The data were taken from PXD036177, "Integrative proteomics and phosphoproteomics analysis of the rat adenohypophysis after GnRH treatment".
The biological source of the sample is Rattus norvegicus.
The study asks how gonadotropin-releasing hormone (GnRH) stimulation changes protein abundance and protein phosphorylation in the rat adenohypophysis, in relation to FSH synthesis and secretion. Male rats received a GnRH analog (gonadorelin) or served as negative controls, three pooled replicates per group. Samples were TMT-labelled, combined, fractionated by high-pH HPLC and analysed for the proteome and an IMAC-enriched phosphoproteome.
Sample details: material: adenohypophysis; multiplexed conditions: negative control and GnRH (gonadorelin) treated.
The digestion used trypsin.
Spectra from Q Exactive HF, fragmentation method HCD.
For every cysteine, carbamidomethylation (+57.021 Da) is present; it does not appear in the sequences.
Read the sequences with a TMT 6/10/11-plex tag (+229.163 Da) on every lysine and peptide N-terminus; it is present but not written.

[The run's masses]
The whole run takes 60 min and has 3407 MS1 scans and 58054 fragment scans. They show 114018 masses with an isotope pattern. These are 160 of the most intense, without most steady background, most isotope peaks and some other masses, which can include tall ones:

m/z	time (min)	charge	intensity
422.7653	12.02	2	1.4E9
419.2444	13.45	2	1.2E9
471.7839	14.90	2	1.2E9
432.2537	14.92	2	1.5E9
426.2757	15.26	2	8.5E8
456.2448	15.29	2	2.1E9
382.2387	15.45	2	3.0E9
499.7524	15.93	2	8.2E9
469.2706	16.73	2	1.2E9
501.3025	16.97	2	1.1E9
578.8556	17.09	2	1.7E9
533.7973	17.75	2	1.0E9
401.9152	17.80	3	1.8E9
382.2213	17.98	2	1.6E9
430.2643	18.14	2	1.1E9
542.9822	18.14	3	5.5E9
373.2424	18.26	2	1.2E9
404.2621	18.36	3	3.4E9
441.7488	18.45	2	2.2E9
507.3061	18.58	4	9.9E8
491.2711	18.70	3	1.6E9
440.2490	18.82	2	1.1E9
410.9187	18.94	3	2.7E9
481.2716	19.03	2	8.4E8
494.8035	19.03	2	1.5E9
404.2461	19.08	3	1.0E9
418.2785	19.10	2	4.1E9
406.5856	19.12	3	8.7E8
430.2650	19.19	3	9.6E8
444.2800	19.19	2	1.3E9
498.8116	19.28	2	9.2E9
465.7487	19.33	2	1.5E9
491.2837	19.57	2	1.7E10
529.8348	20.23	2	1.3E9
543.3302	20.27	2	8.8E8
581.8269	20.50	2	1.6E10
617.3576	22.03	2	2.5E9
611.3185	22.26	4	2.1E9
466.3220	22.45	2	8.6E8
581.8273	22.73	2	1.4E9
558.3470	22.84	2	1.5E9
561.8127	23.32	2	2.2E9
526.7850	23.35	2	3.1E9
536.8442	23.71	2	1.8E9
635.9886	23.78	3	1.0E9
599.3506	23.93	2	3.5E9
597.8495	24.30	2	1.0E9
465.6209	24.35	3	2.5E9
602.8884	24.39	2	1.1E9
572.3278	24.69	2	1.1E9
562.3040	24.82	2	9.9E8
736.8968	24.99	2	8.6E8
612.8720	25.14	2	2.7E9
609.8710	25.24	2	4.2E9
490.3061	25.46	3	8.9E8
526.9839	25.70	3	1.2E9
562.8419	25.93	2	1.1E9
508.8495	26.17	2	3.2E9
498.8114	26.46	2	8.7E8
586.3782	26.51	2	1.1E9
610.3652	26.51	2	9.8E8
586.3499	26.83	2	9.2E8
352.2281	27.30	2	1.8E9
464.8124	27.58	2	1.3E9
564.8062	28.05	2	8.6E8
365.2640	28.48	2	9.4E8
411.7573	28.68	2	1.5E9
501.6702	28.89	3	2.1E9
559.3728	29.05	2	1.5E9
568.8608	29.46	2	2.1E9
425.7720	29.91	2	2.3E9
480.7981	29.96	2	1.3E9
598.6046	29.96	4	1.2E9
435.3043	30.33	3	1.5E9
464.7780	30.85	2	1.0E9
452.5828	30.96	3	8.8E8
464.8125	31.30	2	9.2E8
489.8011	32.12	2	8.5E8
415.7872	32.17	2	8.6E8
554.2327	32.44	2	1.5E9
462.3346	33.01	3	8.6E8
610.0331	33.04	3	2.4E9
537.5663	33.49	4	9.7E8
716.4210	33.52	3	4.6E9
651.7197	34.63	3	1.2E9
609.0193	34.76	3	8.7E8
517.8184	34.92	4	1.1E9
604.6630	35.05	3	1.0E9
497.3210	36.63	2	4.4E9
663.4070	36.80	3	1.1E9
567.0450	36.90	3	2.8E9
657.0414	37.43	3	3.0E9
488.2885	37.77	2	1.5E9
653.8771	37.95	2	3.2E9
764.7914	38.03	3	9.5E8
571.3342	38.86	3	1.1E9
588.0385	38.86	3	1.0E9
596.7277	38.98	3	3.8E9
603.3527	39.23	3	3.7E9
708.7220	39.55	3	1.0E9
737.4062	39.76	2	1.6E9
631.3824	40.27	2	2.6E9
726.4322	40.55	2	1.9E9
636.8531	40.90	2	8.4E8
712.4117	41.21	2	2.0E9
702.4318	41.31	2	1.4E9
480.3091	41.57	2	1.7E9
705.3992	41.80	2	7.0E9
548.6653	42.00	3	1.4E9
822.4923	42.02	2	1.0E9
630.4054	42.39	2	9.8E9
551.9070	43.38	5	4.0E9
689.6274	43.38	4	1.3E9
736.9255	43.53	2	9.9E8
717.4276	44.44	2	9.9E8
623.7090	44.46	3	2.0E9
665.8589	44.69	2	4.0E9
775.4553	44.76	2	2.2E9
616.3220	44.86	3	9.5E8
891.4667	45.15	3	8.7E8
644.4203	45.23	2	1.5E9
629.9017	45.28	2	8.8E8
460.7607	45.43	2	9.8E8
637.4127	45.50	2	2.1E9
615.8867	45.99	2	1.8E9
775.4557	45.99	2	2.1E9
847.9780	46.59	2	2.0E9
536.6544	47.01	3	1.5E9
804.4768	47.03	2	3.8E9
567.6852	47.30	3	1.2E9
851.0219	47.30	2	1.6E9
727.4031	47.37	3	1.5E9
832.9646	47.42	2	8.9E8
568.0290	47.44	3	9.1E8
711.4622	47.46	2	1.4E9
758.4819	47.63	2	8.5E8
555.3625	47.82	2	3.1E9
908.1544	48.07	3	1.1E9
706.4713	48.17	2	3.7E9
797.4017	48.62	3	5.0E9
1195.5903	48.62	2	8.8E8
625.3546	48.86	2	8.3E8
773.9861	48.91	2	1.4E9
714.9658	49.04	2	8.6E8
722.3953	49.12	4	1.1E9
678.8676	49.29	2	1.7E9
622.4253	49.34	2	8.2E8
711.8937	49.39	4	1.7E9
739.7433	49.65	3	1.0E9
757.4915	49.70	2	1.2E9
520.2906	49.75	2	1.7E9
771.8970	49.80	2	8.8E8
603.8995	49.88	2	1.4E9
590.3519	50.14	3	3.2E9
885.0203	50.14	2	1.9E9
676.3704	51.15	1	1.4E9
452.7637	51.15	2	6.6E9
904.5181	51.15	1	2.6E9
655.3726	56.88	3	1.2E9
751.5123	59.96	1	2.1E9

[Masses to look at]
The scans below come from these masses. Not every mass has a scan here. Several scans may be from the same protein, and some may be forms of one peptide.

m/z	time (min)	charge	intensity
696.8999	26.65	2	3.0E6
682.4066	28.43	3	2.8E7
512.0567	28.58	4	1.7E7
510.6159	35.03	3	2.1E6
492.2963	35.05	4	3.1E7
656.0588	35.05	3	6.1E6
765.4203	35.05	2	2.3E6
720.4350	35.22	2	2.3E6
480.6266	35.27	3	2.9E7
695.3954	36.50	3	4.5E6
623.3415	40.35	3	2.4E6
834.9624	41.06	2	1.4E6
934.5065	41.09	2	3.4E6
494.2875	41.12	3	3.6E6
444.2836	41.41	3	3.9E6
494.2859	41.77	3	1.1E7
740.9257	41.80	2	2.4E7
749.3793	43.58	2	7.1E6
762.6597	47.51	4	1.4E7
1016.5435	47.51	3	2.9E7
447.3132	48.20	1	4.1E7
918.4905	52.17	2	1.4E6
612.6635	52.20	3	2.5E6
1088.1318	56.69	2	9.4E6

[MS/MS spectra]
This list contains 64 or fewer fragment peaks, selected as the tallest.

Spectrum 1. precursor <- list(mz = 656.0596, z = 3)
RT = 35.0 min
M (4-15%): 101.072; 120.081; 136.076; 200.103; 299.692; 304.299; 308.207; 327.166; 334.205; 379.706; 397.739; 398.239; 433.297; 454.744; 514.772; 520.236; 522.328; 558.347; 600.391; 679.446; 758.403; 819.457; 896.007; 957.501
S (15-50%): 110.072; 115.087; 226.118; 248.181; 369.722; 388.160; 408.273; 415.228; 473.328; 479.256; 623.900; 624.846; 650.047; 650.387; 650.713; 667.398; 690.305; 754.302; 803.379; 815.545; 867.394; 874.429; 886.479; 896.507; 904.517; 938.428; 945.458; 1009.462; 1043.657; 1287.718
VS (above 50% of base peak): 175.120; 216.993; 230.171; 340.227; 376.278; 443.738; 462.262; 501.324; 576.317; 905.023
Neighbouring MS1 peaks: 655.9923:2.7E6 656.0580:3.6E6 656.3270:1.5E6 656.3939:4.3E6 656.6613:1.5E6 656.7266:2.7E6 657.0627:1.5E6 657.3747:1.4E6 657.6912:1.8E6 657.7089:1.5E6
Putative peptide: LKDIDEDFKR (confidence 99%)
Source protein: Atlastin GTPase 2 (Atl2, A0ABK0L7Q4)
Fragment matches: 175.120 [y1], 679.446 [y3], 340.227 [y3++], 397.739 [y4++], 462.262 [y5++], 576.317 [y7++], 815.545 [b3], 408.273 [b3++], 1043.657 [b5], 522.328 [b5++], 1287.718 [b7], 650.047 [precursor-H2O+++], 650.387 [precursor-NH3+++], 120.081 [Imm-F], 230.171 [whole tag], 398.239 [y4++ M+1]

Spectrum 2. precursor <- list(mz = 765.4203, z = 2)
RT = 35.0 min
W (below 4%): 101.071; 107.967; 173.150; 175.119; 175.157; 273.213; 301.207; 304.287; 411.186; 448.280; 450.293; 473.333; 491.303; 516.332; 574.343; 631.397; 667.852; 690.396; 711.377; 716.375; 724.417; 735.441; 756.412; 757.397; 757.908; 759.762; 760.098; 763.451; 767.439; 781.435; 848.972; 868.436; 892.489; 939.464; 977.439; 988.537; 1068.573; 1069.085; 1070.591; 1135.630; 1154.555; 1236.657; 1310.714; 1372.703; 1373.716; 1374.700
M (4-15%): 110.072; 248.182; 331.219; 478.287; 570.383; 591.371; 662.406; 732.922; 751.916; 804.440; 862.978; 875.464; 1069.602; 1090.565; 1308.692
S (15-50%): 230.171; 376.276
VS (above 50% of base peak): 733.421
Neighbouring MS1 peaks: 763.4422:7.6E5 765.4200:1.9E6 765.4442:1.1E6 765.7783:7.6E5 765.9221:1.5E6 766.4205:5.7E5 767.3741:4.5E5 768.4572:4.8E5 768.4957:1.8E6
Putative peptide: TFLATEM(+15.99)DK (confidence 99%)
Source protein: UDP-glucose glycoprotein glucosyltransferase 2 (ENSRNOG00000063112, A0A8I6AAP2)
Fragment matches: 376.276 [y1], 491.303 [y2], 868.436 [y5], 939.464 [y6], 331.219 [b1], 478.287 [b2], 591.371 [b3], 662.406 [b4], 763.451 [b5], 892.489 [b6], 1154.555 [b8], 574.343 [y3-CH4SO], 875.464 [y6-CH4SO], 1090.565 [b8-CH4SO], 450.293 [a2], 733.421 [precursor-CH4SO++], 756.412 [precursor-H2O++], 230.171 [whole tag]

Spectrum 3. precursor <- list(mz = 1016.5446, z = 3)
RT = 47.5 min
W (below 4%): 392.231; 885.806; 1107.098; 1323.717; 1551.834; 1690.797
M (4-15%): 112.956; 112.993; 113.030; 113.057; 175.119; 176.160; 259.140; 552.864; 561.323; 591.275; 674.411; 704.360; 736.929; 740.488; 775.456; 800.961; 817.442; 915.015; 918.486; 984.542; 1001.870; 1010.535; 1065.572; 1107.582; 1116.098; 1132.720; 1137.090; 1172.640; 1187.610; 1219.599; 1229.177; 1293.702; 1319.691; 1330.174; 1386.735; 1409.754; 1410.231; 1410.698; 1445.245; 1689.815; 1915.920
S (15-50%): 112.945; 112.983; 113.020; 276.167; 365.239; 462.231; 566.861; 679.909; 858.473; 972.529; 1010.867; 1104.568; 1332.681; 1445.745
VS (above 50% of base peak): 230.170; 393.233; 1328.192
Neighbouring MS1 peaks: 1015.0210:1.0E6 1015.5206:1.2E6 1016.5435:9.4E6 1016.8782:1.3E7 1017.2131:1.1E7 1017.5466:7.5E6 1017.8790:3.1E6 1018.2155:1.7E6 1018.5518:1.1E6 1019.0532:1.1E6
Putative peptide: YPALTKPENQDIDWTLLEGETR (confidence 99%)
Source protein: Plastin-3 (Pls3, Q63598)
Fragment matches: 175.119 [y1], 276.167 [y2], 462.231 [y4], 591.275 [y5], 704.360 [y6], 817.442 [y7], 918.486 [y8], 1104.568 [y9], 1219.599 [y10], 1332.681 [y11], 1689.815 [y14], 1915.920 [y16], 1137.090 [y17++], 1187.610 [y18++], 1328.192 [y21++], 885.806 [y21+++], 393.233 [b1], 561.323 [b3], 674.411 [b4], 775.456 [b5], 1132.720 [b6], 566.861 [b6++], 679.909 [b8++], 736.929 [b9++], 800.961 [b10++], 858.473 [b11++], 915.015 [b12++], 972.529 [b13++], 1065.572 [b14++], 1116.098 [b15++], 1172.640 [b16++], 1229.177 [b17++], 1293.702 [b18++], 1386.735 [b20++], 259.140 [y2-NH3], 1319.691 [y21-NH3++], 1107.098 [b15-H2O++], 1107.582 [b15-NH3++], 365.239 [a1], 1010.535 [precursor-H2O+++], 1010.867 [precursor-NH3+++], 740.488 [int(PALTK)], 230.170 [whole tag]

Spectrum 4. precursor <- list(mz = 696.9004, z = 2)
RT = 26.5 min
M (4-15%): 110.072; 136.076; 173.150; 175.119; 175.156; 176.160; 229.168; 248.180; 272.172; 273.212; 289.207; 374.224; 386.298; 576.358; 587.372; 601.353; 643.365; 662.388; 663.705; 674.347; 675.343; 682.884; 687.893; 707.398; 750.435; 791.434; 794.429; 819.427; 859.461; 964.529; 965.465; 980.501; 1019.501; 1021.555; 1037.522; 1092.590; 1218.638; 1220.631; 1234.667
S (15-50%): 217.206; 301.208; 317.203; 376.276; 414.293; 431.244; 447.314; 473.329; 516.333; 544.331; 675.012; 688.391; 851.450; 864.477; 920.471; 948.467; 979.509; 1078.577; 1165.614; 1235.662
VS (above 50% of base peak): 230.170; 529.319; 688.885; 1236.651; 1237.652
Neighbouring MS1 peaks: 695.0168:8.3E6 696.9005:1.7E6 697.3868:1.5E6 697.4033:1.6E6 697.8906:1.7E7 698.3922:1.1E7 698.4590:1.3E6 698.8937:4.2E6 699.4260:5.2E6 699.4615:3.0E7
Putative peptide: AIN(+0.98)NYNPK (confidence 99%)
Source protein: YTH domain-containing family protein (Ythdf3, A6IH99)
Fragment matches: 376.276 [y1], 473.329 [y2], 587.372 [y3], 750.435 [y4], 864.477 [y5], 979.509 [y6], 1092.590 [y7], 301.208 [b1], 414.293 [b2], 529.319 [b3], 643.365 [b4], 920.471 [b6], 273.212 [a1], 386.298 [a2], 687.893 [precursor-H2O++], 688.391 [precursor-NH3++], 136.076 [Imm-Y], 230.170 [whole tag]

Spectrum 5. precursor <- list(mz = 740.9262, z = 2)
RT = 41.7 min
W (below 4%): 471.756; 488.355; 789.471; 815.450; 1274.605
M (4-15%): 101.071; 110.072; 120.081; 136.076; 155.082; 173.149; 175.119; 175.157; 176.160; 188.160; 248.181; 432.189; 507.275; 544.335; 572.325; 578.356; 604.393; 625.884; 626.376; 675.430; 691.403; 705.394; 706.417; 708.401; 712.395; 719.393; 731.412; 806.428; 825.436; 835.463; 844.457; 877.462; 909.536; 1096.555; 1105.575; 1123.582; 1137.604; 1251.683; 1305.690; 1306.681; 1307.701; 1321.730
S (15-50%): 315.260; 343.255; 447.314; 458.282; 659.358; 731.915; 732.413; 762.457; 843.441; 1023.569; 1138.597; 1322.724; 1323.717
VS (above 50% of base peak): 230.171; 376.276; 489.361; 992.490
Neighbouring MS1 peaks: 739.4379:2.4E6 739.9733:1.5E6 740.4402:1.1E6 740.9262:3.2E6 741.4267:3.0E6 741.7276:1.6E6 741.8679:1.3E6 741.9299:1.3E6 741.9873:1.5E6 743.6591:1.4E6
Putative peptide: IN(+0.98)NFSADIK (confidence 99%)
Source protein: Plastin-3 (Pls3, Q63598)
Fragment matches: 376.276 [y1], 489.361 [y2], 604.393 [y3], 675.430 [y4], 762.457 [y5], 1023.569 [y7], 1138.597 [y8], 343.255 [b1], 458.282 [b2], 572.325 [b3], 719.393 [b4], 806.428 [b5], 877.462 [b6], 992.490 [b7], 1105.575 [b8], 315.260 [a1], 544.335 [a3], 691.403 [a4], 731.915 [precursor-H2O++], 732.413 [precursor-NH3++], 120.081 [Imm-F], 230.171 [whole tag]

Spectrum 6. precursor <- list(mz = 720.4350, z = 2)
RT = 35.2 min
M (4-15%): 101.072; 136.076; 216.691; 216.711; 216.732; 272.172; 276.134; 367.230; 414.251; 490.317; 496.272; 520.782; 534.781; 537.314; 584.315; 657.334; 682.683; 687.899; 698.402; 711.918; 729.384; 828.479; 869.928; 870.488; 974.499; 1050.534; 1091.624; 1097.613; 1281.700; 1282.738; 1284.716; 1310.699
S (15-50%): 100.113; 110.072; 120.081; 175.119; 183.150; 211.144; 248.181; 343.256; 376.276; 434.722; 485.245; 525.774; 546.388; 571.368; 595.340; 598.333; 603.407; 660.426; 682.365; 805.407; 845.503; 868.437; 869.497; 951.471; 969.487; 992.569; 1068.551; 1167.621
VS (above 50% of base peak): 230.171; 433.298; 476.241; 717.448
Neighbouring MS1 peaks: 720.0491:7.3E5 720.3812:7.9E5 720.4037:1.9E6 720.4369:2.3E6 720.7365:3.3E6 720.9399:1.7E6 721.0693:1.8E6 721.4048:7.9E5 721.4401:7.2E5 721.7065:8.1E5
Putative peptide: LLDHLENK (confidence 90%)
Source protein: UDP-glucose glycoprotein glucosyltransferase 2 (ENSRNOG00000063112, A0A8I6AAP2)
Fragment matches: 376.276 [y1], 490.317 [y2], 869.497 [y5], 1097.613 [y7], 343.256 [b1], 571.368 [b3], 711.918 [precursor-NH3++], 110.072 [Imm-H], 230.171 [whole tag]
Another precursor seems to contribute: HEVSGETVVFQGGGLGK/3 at m/z 720.40, with 433.298 [y2], 496.272 [b2], 595.340 [b3], 660.426 [y5], 717.448 [y6], 845.503 [y7], 868.437 [b6], 969.487 [b7], 992.569 [y8], 1068.551 [b8], 1167.621 [b9]

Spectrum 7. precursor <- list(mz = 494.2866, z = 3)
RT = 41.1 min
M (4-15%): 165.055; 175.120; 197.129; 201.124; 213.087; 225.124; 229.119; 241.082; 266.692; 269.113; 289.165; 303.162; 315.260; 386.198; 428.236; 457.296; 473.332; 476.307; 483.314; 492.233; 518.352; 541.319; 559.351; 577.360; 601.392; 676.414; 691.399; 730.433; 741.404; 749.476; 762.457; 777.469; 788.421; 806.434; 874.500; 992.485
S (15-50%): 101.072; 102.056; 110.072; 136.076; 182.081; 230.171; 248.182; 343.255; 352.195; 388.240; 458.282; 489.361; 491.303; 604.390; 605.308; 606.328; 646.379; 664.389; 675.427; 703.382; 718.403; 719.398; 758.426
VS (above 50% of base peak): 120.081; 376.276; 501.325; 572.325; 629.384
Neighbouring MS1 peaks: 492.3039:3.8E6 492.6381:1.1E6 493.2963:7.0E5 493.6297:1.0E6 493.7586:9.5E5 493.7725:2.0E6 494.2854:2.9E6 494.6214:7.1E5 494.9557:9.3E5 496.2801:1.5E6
Same neutral mass as scan 5, in a different charge state. The peaks in common include scan 5's b4, b5, b7, y1, y2, y3, y4 and y5.
Putative peptide: IN(+0.98)NFSADIK (confidence 70%); alternatively INN(+0.98)FSADIK (confidence 30%)
The fragments leave the site open.
Source protein: Plastin-3 (Pls3, Q63598)
Fragment matches under the best match: 376.276 [y1], 489.361 [y2], 604.390 [y3], 675.427 [y4], 762.457 [y5], 343.255 [b1], 458.282 [b2], 572.325 [b3], 719.398 [b4], 806.434 [b5], 992.485 [b7], 788.421 [b5-H2O], 315.260 [a1], 691.399 [a4], 120.081 [Imm-F], 230.171 [whole tag]

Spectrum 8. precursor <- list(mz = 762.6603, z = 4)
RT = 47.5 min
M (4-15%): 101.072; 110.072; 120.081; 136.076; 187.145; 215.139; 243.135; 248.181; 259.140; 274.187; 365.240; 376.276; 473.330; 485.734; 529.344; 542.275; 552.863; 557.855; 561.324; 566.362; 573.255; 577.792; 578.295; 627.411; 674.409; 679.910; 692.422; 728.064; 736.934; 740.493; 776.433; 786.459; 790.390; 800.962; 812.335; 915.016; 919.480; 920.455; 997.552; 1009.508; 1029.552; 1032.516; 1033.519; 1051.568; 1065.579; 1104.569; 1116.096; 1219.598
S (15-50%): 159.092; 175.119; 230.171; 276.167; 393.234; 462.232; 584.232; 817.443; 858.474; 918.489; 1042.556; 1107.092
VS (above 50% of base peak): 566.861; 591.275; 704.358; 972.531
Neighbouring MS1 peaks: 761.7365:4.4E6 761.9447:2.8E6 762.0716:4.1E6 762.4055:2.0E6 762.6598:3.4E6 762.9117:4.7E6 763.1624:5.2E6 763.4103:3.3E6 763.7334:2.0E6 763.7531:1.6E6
Same neutral mass as scan 3, at another charge and at about the same time. The peaks in common include that scan's y2, y4, y5, y6, y7, y8, y9 and y10.
Putative peptide: YPALTKPENQDIDWTLLEGETR (confidence 99%)
Source protein: Plastin-3 (Pls3, Q63598)
Fragment matches: 175.119 [y1], 276.167 [y2], 462.232 [y4], 591.275 [y5], 704.358 [y6], 817.443 [y7], 918.489 [y8], 1104.569 [y9], 1219.598 [y10], 393.234 [b1], 561.324 [b3], 674.409 [b4], 566.861 [b6++], 679.910 [b8++], 736.934 [b9++], 800.962 [b10++], 858.474 [b11++], 915.016 [b12++], 972.531 [b13++], 1065.579 [b14++], 1116.096 [b15++], 259.140 [y2-NH3], 557.855 [b6-H2O++], 1107.092 [b15-H2O++], 365.240 [a1], 187.145 [int(LT-CO)], 215.139 [int(LT)], 243.135 [int(LE)], 584.232 [int(PENQD)], 740.493 [int(PALTK)], 101.072 [Imm-Q], 136.076 [Imm-Y], 159.092 [Imm-W], 230.171 [whole tag]

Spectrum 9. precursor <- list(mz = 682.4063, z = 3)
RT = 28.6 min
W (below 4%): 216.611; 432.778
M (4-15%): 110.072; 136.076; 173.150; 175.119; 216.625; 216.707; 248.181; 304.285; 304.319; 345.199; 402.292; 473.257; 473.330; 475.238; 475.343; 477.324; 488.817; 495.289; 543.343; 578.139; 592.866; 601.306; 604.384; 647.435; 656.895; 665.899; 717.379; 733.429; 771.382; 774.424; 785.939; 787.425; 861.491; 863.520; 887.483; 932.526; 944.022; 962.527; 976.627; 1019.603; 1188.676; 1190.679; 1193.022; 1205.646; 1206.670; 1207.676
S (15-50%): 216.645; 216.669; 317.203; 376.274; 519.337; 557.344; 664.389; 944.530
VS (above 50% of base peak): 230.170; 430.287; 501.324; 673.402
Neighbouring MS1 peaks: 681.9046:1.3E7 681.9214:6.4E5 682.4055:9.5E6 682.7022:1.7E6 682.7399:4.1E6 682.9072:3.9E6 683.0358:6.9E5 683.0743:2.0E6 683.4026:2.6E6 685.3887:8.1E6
Putative peptide: KEFLHAQEEVK (confidence 99%)
Source protein: 26S proteasome regulatory subunit 6B (Psmc4, Q63570)
Fragment matches: 376.274 [y1], 475.343 [y2], 604.384 [y3], 733.429 [y4], 861.491 [y5], 932.526 [y6], 976.627 [b4], 488.817 [b4++], 557.344 [b5++], 592.866 [b6++], 656.895 [b7++], 785.939 [b9++], 110.072 [Imm-H], 230.170 [whole tag]

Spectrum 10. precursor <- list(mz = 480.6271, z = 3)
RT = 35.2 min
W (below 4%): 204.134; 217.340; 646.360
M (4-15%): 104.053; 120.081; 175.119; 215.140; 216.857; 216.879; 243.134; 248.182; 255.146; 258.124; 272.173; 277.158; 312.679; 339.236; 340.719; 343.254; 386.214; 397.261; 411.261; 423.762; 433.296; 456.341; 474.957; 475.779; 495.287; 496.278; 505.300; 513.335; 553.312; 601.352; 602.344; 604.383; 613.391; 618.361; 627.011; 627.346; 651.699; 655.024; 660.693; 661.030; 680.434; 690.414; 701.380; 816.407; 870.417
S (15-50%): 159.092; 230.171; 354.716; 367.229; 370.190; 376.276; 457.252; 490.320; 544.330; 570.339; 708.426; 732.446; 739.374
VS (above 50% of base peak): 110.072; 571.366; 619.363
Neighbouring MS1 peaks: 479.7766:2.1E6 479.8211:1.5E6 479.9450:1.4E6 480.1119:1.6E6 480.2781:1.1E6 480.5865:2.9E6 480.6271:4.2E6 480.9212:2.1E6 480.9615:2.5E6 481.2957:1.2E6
Same neutral mass as scan 6, in a different charge state and at about the same time. Shared peaks include that scan's b1, b3, y1 and y2.
Putative peptide: LLDHLENK (confidence 99%)
Source protein: UDP-glucose glycoprotein glucosyltransferase 2 (ENSRNOG00000063112, A0A8I6AAP2)
Fragment matches: 376.276 [y1], 490.320 [y2], 619.363 [y3], 732.446 [y4], 343.254 [b1], 456.341 [b2], 571.366 [b3], 708.426 [b4], 354.716 [b4++], 411.261 [b5++], 475.779 [b6++], 601.352 [y3-H2O], 690.414 [b4-H2O], 680.434 [a4], 215.140 [int(LE-CO)], 243.134 [int(LE)], 110.072 [Imm-H], 230.171 [whole tag]
Another precursor seems to contribute: HWADMLANPR/3 at m/z 480.59, with 175.119 [y1], 272.173 [y2], 386.214 [y3], 457.252 [y4], 553.312 [b2], 570.339 [y5], 701.380 [y6], 739.374 [b4], 816.407 [y7], 870.417 [b5]

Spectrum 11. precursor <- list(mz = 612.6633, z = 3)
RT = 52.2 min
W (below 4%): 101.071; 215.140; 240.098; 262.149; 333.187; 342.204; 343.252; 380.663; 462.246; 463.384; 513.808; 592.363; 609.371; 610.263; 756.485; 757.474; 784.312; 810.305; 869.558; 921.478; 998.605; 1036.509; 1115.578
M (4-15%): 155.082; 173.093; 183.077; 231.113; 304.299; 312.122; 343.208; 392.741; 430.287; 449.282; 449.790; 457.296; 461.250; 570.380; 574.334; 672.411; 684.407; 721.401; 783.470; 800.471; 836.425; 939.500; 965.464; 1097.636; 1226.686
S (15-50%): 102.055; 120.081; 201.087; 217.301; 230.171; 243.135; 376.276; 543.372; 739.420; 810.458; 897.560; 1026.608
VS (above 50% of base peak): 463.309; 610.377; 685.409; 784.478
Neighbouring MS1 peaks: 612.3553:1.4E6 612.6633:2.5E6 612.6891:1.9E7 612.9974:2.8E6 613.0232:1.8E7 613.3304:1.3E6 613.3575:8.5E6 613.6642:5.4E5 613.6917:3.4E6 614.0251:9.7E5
Putative peptide: SIIEQAEDFLQASR (confidence 99%)
Source protein: UPF0415 protein C7orf25 homolog (Q5M888)
Fragment matches: 262.149 [y2], 333.187 [y3], 461.250 [y4], 574.334 [y5], 721.401 [y6], 836.425 [y7], 965.464 [y8], 1036.509 [y9], 430.287 [b2], 543.372 [b3], 672.411 [b4], 800.471 [b5], 1115.578 [b8], 101.071 [Imm-Q], 102.055 [Imm-E], 120.081 [Imm-F], 230.171 [whole tag]

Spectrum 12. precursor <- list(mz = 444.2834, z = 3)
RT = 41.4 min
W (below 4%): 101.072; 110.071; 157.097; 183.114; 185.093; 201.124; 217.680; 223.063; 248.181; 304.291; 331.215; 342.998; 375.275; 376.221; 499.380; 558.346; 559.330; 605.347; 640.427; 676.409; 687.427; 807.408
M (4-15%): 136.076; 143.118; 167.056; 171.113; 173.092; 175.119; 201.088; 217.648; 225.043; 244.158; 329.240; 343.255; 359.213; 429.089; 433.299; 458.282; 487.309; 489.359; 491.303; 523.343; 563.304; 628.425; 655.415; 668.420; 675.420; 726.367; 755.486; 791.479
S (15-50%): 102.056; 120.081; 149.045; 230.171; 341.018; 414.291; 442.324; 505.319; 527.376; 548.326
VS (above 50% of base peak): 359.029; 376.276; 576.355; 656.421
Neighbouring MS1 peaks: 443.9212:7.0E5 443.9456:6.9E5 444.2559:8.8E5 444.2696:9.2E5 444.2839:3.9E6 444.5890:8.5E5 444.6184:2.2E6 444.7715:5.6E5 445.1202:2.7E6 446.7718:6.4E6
Putative peptide: LALEVAEK (confidence 99%)
Source protein: Trafficking protein particle complex subunit 4 (Trappc4, Q69BT7)
Fragment matches: 376.276 [y1], 505.319 [y2], 576.355 [y3], 675.420 [y4], 343.255 [b1], 414.291 [b2], 527.376 [b3], 656.421 [b4], 755.486 [b5], 487.309 [y2-H2O], 244.158 [y2-H2O++], 558.346 [y3-H2O], 559.330 [y3-NH3], 499.380 [a3], 628.425 [a4], 143.118 [int(VA-CO)], 171.113 [int(VA)], 173.092 [int(AE-CO)], 201.088 [int(AE)], 102.056 [Imm-E], 230.171 [whole tag]

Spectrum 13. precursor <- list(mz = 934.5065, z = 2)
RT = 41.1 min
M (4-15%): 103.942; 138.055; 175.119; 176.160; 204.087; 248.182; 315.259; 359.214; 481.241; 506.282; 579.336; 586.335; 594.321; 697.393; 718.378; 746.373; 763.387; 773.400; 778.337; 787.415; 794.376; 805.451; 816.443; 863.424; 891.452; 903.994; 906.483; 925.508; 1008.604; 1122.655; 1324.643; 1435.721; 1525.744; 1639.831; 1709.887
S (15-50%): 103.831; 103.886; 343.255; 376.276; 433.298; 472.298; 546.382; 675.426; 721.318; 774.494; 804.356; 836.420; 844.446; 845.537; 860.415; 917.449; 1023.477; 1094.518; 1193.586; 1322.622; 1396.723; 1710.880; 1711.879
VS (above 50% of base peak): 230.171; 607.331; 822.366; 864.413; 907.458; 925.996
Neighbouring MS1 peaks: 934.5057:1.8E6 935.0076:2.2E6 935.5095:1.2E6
Putative peptide: LENCNYAVELGK (confidence 55%); alternatively IENCNYAVELGK (confidence 45%)
Leucine and isoleucine cannot be told apart here.
Source protein: Plastin-3 (Pls3, Q63598)
Fragment matches under the best match: 376.276 [y1], 433.298 [y2], 546.382 [y3], 675.426 [y4], 774.494 [y5], 845.537 [y6], 1008.604 [y7], 1122.655 [y8], 1396.723 [y10], 1525.744 [y11], 763.387 [y11++], 343.255 [b1], 472.298 [b2], 586.335 [b3], 746.373 [b4], 860.415 [b5], 1023.477 [b6], 1094.518 [b7], 1193.586 [b8], 1322.622 [b9], 1435.721 [b10], 315.259 [a1], 718.378 [a4], 925.508 [precursor-H2O++], 925.996 [precursor-NH3++], 230.171 [whole tag]

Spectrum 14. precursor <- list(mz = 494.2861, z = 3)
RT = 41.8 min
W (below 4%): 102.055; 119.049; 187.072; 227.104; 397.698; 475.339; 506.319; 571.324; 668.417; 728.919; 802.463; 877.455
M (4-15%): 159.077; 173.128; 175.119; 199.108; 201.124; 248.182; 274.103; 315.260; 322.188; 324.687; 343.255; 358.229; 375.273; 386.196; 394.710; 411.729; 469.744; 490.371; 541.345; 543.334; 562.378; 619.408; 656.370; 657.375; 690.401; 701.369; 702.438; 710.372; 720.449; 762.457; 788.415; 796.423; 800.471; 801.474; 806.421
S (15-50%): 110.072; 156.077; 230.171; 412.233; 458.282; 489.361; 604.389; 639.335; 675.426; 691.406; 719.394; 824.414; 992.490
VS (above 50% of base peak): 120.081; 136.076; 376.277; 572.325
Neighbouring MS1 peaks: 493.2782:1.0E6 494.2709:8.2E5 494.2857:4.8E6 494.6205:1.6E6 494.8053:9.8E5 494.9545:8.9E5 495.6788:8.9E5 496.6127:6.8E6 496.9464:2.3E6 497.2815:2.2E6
Same neutral mass as scan 5, at another charge and at about the same time. Shared peaks include that scan's b5, b6, b7, y1, y2, y3, y4 and y5.
Putative peptide: IN(+0.98)NFSADIK (confidence 98%)
Source protein: Plastin-3 (Pls3, Q63598)
Fragment matches: 376.277 [y1], 489.361 [y2], 604.389 [y3], 675.426 [y4], 762.457 [y5], 343.255 [b1], 458.282 [b2], 572.325 [b3], 719.394 [b4], 806.421 [b5], 877.455 [b6], 992.490 [b7], 788.415 [b5-H2O], 315.260 [a1], 159.077 [int(SA)], 187.072 [int(AD)], 274.103 [int(SAD)], 120.081 [Imm-F], 230.171 [whole tag]

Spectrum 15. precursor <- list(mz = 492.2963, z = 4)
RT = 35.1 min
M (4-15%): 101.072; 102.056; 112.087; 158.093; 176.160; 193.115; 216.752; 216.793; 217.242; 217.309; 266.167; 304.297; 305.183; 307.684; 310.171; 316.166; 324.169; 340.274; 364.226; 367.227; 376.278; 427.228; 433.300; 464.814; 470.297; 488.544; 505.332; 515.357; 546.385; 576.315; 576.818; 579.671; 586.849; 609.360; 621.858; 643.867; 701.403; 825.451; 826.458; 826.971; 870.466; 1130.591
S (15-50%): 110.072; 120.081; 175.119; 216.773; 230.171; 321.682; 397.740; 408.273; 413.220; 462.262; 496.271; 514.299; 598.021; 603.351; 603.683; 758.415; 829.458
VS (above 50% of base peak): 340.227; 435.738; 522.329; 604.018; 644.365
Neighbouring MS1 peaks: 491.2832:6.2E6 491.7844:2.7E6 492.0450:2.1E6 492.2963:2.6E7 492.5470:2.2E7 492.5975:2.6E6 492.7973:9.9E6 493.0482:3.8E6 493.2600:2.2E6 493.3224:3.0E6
Same neutral mass as scan 1, in a different charge state and at about the same time. The peaks in common include that scan's b3++, b5++, y1, y3++, y4++, y5++ and y7++.
Putative peptide: LKDIDEDFKR (confidence 99%)
Source protein: Atlastin GTPase 2 (Atl2, A0ABK0L7Q4)
Fragment matches: 175.119 [y1], 340.227 [y3++], 397.740 [y4++], 462.262 [y5++], 576.315 [y7++], 408.273 [b3++], 464.814 [b4++], 522.329 [b5++], 586.849 [b6++], 644.365 [b7++], 598.021 [b9+++], 158.093 [y1-NH3], 515.357 [y2-NH3], 701.403 [int(KDID)], 102.056 [Imm-E], 112.087 [Imm-R-NH3], 120.081 [Imm-F], 230.171 [whole tag], 576.818 [y7++ M+1]

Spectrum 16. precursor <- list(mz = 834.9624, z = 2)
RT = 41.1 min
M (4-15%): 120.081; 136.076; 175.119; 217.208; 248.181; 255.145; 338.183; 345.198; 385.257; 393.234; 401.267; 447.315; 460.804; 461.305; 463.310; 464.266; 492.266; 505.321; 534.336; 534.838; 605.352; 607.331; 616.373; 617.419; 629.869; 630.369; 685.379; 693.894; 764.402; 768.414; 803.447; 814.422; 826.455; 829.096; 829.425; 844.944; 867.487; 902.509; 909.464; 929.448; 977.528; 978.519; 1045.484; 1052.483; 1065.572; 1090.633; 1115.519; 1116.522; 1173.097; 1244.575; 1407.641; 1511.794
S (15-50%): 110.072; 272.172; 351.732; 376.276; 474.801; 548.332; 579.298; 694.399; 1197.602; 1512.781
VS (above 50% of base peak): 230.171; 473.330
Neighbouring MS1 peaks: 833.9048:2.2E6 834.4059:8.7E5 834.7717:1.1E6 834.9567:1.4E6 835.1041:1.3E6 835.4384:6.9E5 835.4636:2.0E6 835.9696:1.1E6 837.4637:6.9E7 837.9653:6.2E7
Putative peptide: YADIGGMDIQK (confidence 55%)
Source protein: 26S proteasome regulatory subunit 6B (Psmc4, Q63570), if the peptide is right
Fragment matches: 376.276 [y1], 617.419 [y3], 977.528 [y7], 393.234 [b1], 464.266 [b2], 579.298 [b3], 1052.483 [b8], 136.076 [Imm-Y], 230.171 [whole tag]

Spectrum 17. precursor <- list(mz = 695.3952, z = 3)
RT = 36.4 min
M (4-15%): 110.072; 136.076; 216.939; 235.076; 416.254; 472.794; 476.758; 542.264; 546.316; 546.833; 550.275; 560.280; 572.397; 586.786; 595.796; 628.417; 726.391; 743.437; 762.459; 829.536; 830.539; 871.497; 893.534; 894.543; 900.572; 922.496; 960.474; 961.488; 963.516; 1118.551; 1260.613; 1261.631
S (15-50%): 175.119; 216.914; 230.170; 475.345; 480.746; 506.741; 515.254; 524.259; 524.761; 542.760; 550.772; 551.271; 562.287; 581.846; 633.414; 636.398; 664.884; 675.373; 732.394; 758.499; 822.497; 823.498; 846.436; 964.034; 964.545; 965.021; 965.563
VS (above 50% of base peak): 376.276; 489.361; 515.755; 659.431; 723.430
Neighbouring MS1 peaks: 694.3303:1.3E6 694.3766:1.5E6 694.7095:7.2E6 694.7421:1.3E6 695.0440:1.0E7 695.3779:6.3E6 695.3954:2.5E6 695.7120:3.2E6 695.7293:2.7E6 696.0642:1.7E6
Putative peptide: DKELFACESAVK (confidence 99%)
Source protein: UPF0415 protein C7orf25 homolog (Q5M888)
Fragment matches: 376.276 [y1], 475.345 [y2], 633.414 [y4], 762.459 [y5], 922.496 [y6], 416.254 [b3++], 472.794 [b4++], 581.846 [b6++], 726.391 [b8++], 562.287 [y8-NH3++], 846.436 [b11-NH3++], 230.170 [whole tag]

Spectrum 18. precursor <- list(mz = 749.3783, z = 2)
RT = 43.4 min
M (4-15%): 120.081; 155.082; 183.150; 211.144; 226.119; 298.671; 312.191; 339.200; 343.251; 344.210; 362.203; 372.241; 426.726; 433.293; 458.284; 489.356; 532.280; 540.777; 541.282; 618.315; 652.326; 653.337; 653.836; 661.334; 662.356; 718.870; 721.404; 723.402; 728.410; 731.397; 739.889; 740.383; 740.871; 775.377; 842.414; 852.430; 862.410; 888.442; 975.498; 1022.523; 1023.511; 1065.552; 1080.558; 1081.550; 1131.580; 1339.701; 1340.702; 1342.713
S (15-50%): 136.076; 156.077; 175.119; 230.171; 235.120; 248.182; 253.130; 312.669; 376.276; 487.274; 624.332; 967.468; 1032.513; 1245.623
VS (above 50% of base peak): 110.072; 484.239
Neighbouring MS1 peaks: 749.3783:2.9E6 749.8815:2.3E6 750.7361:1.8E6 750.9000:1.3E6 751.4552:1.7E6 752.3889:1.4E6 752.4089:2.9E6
Putative peptide: NWMNSLGVNPH (confidence 99%)
Source protein: Plastin-3 (Pls3, Q63598)
Fragment matches: 156.077 [y1], 253.130 [y2], 344.210 [b1], 661.334 [b3], 775.377 [b4], 862.410 [b5], 975.498 [b6], 1032.513 [b7], 1131.580 [b8], 1245.623 [b9], 235.120 [y2-H2O], 740.871 [precursor-NH3++], 110.072 [Imm-H], 230.171 [whole tag]

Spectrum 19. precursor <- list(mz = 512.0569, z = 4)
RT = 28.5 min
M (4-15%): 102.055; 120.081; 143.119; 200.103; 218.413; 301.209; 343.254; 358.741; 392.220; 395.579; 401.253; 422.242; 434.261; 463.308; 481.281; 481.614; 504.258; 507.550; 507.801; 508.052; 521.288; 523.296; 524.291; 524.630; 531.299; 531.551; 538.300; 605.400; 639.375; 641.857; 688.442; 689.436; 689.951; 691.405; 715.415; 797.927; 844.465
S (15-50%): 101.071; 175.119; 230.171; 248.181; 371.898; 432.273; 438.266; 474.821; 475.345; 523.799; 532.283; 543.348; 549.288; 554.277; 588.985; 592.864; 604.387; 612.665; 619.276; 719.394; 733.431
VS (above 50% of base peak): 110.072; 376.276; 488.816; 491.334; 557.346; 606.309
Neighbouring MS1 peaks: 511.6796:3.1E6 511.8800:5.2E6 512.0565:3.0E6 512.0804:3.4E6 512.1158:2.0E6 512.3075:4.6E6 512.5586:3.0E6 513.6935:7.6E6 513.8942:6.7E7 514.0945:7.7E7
The same neutral mass as scan 9, in a different charge state and at about the same time. The peaks in common include scan 9's b4++, b5++, b6++, y1, y2, y3 and y4.
Putative peptide: KEFLHAQEEVK (confidence 99%)
Source protein: 26S proteasome regulatory subunit 6B (Psmc4, Q63570)
Fragment matches: 376.276 [y1], 475.345 [y2], 604.387 [y3], 733.431 [y4], 358.741 [b2++], 432.273 [b3++], 488.816 [b4++], 557.346 [b5++], 371.898 [b5+++], 592.864 [b6++], 395.579 [b6+++], 438.266 [b7+++], 481.281 [b8+++], 524.291 [b9+++], 715.415 [y4-H2O], 844.465 [y5-NH3], 422.242 [y5-H2O++], 507.550 [precursor-H2O++++], 507.801 [precursor-NH3++++], 200.103 [int(AQ)], 101.071 [Imm-Q], 102.055 [Imm-E], 110.072 [Imm-H], 120.081 [Imm-F], 230.171 [whole tag], 481.614 [b8+++ M+1], 508.052 [precursor-NH3++++ M+1], 524.630 [b9+++ M+1]

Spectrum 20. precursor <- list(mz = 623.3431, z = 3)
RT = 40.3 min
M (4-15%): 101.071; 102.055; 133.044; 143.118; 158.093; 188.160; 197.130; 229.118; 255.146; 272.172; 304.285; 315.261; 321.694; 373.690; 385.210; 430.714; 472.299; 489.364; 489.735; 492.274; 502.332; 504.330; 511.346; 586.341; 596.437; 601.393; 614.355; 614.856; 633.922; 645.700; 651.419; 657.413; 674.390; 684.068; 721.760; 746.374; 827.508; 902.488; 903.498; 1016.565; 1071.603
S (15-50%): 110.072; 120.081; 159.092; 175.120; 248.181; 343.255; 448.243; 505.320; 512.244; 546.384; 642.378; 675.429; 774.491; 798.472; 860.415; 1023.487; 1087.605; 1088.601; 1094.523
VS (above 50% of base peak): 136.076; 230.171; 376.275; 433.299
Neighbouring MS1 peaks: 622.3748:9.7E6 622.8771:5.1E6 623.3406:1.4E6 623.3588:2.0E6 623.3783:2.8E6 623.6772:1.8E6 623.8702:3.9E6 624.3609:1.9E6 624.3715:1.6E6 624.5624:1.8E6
Putative peptide: LENCNYAVELGK (confidence 50%); alternatively IENCNYAVELGK (confidence 40%)
Leucine and isoleucine cannot be told apart here.
Source protein: Plastin-3 (Pls3, Q63598)
Fragment matches under the best match: 376.275 [y1], 433.299 [y2], 546.384 [y3], 675.429 [y4], 774.491 [y5], 343.255 [b1], 472.299 [b2], 586.341 [b3], 746.374 [b4], 860.415 [b5], 1023.487 [b6], 1094.523 [b7], 657.413 [y4-H2O], 315.261 [a1], 229.118 [int(VE)], 102.055 [Imm-E], 133.044 [Imm-C(cam)], 136.076 [Imm-Y], 230.171 [whole tag]

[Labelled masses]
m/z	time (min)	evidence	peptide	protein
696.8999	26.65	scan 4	AIN(+0.98)NYNPK	Ythdf3
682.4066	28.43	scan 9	KEFLHAQEEVK	Psmc4
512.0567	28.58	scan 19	KEFLHAQEEVK	Psmc4
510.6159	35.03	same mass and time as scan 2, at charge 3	TFLATEM(+15.99)DK	UDP-glucose glycoprotein glucosyltransferase 2 (A0A8I6AAP2)
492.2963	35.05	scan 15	LKDIDEDFKR	Atl2
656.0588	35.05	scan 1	LKDIDEDFKR	Atl2
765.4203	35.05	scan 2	TFLATEM(+15.99)DK	UDP-glucose glycoprotein glucosyltransferase 2 (A0A8I6AAP2)
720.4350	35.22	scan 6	LLDHLENK	UDP-glucose glycoprotein glucosyltransferase 2 (A0A8I6AAP2)
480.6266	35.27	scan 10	LLDHLENK	UDP-glucose glycoprotein glucosyltransferase 2 (A0A8I6AAP2)
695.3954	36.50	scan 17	DKELFACESAVK	UPF0415 protein C7orf25 homolog (Q5M888)
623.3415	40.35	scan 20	LENCNYAVELGK (I or L uncertain)	Pls3
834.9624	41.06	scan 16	YADIGGMDIQK (uncertain)	Psmc4, if the peptide is right
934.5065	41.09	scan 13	LENCNYAVELGK (I or L uncertain)	Pls3
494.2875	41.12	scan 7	IN(+0.98)NFSADIK (site uncertain)	Pls3
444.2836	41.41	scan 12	LALEVAEK	Trappc4
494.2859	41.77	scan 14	IN(+0.98)NFSADIK	Pls3
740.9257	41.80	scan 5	IN(+0.98)NFSADIK	Pls3
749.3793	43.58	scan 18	NWMNSLGVNPH	Pls3
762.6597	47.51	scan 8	YPALTKPENQDIDWTLLEGETR	Pls3
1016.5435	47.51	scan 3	YPALTKPENQDIDWTLLEGETR	Pls3
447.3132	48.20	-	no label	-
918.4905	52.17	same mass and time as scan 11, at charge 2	SIIEQAEDFLQASR	UPF0415 protein C7orf25 homolog (Q5M888)
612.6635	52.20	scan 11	SIIEQAEDFLQASR	UPF0415 protein C7orf25 homolog (Q5M888)
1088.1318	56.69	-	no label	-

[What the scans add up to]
- Scans 2, 6 and 10: 2 peptides of UDP-glucose glycoprotein glucosyltransferase 2 (ENSRNOG00000063112, A0A8I6AAP2). These scans cover residues 836-844 and 1503-1510 of its 1519 residues.
- Scans 3, 5, 7, 8, 13, 14, 18 and 20: 4 peptides of Plastin-3 (Pls3, Q63598). These scans cover residues 289-297, 377-398, 405-415 and 460-471 of its 630 residues.
- Scans 11 and 17: 2 peptides of UPF0415 protein C7orf25 homolog (Q5M888). These scans cover residues 141-154 and 298-309 of its 421 residues.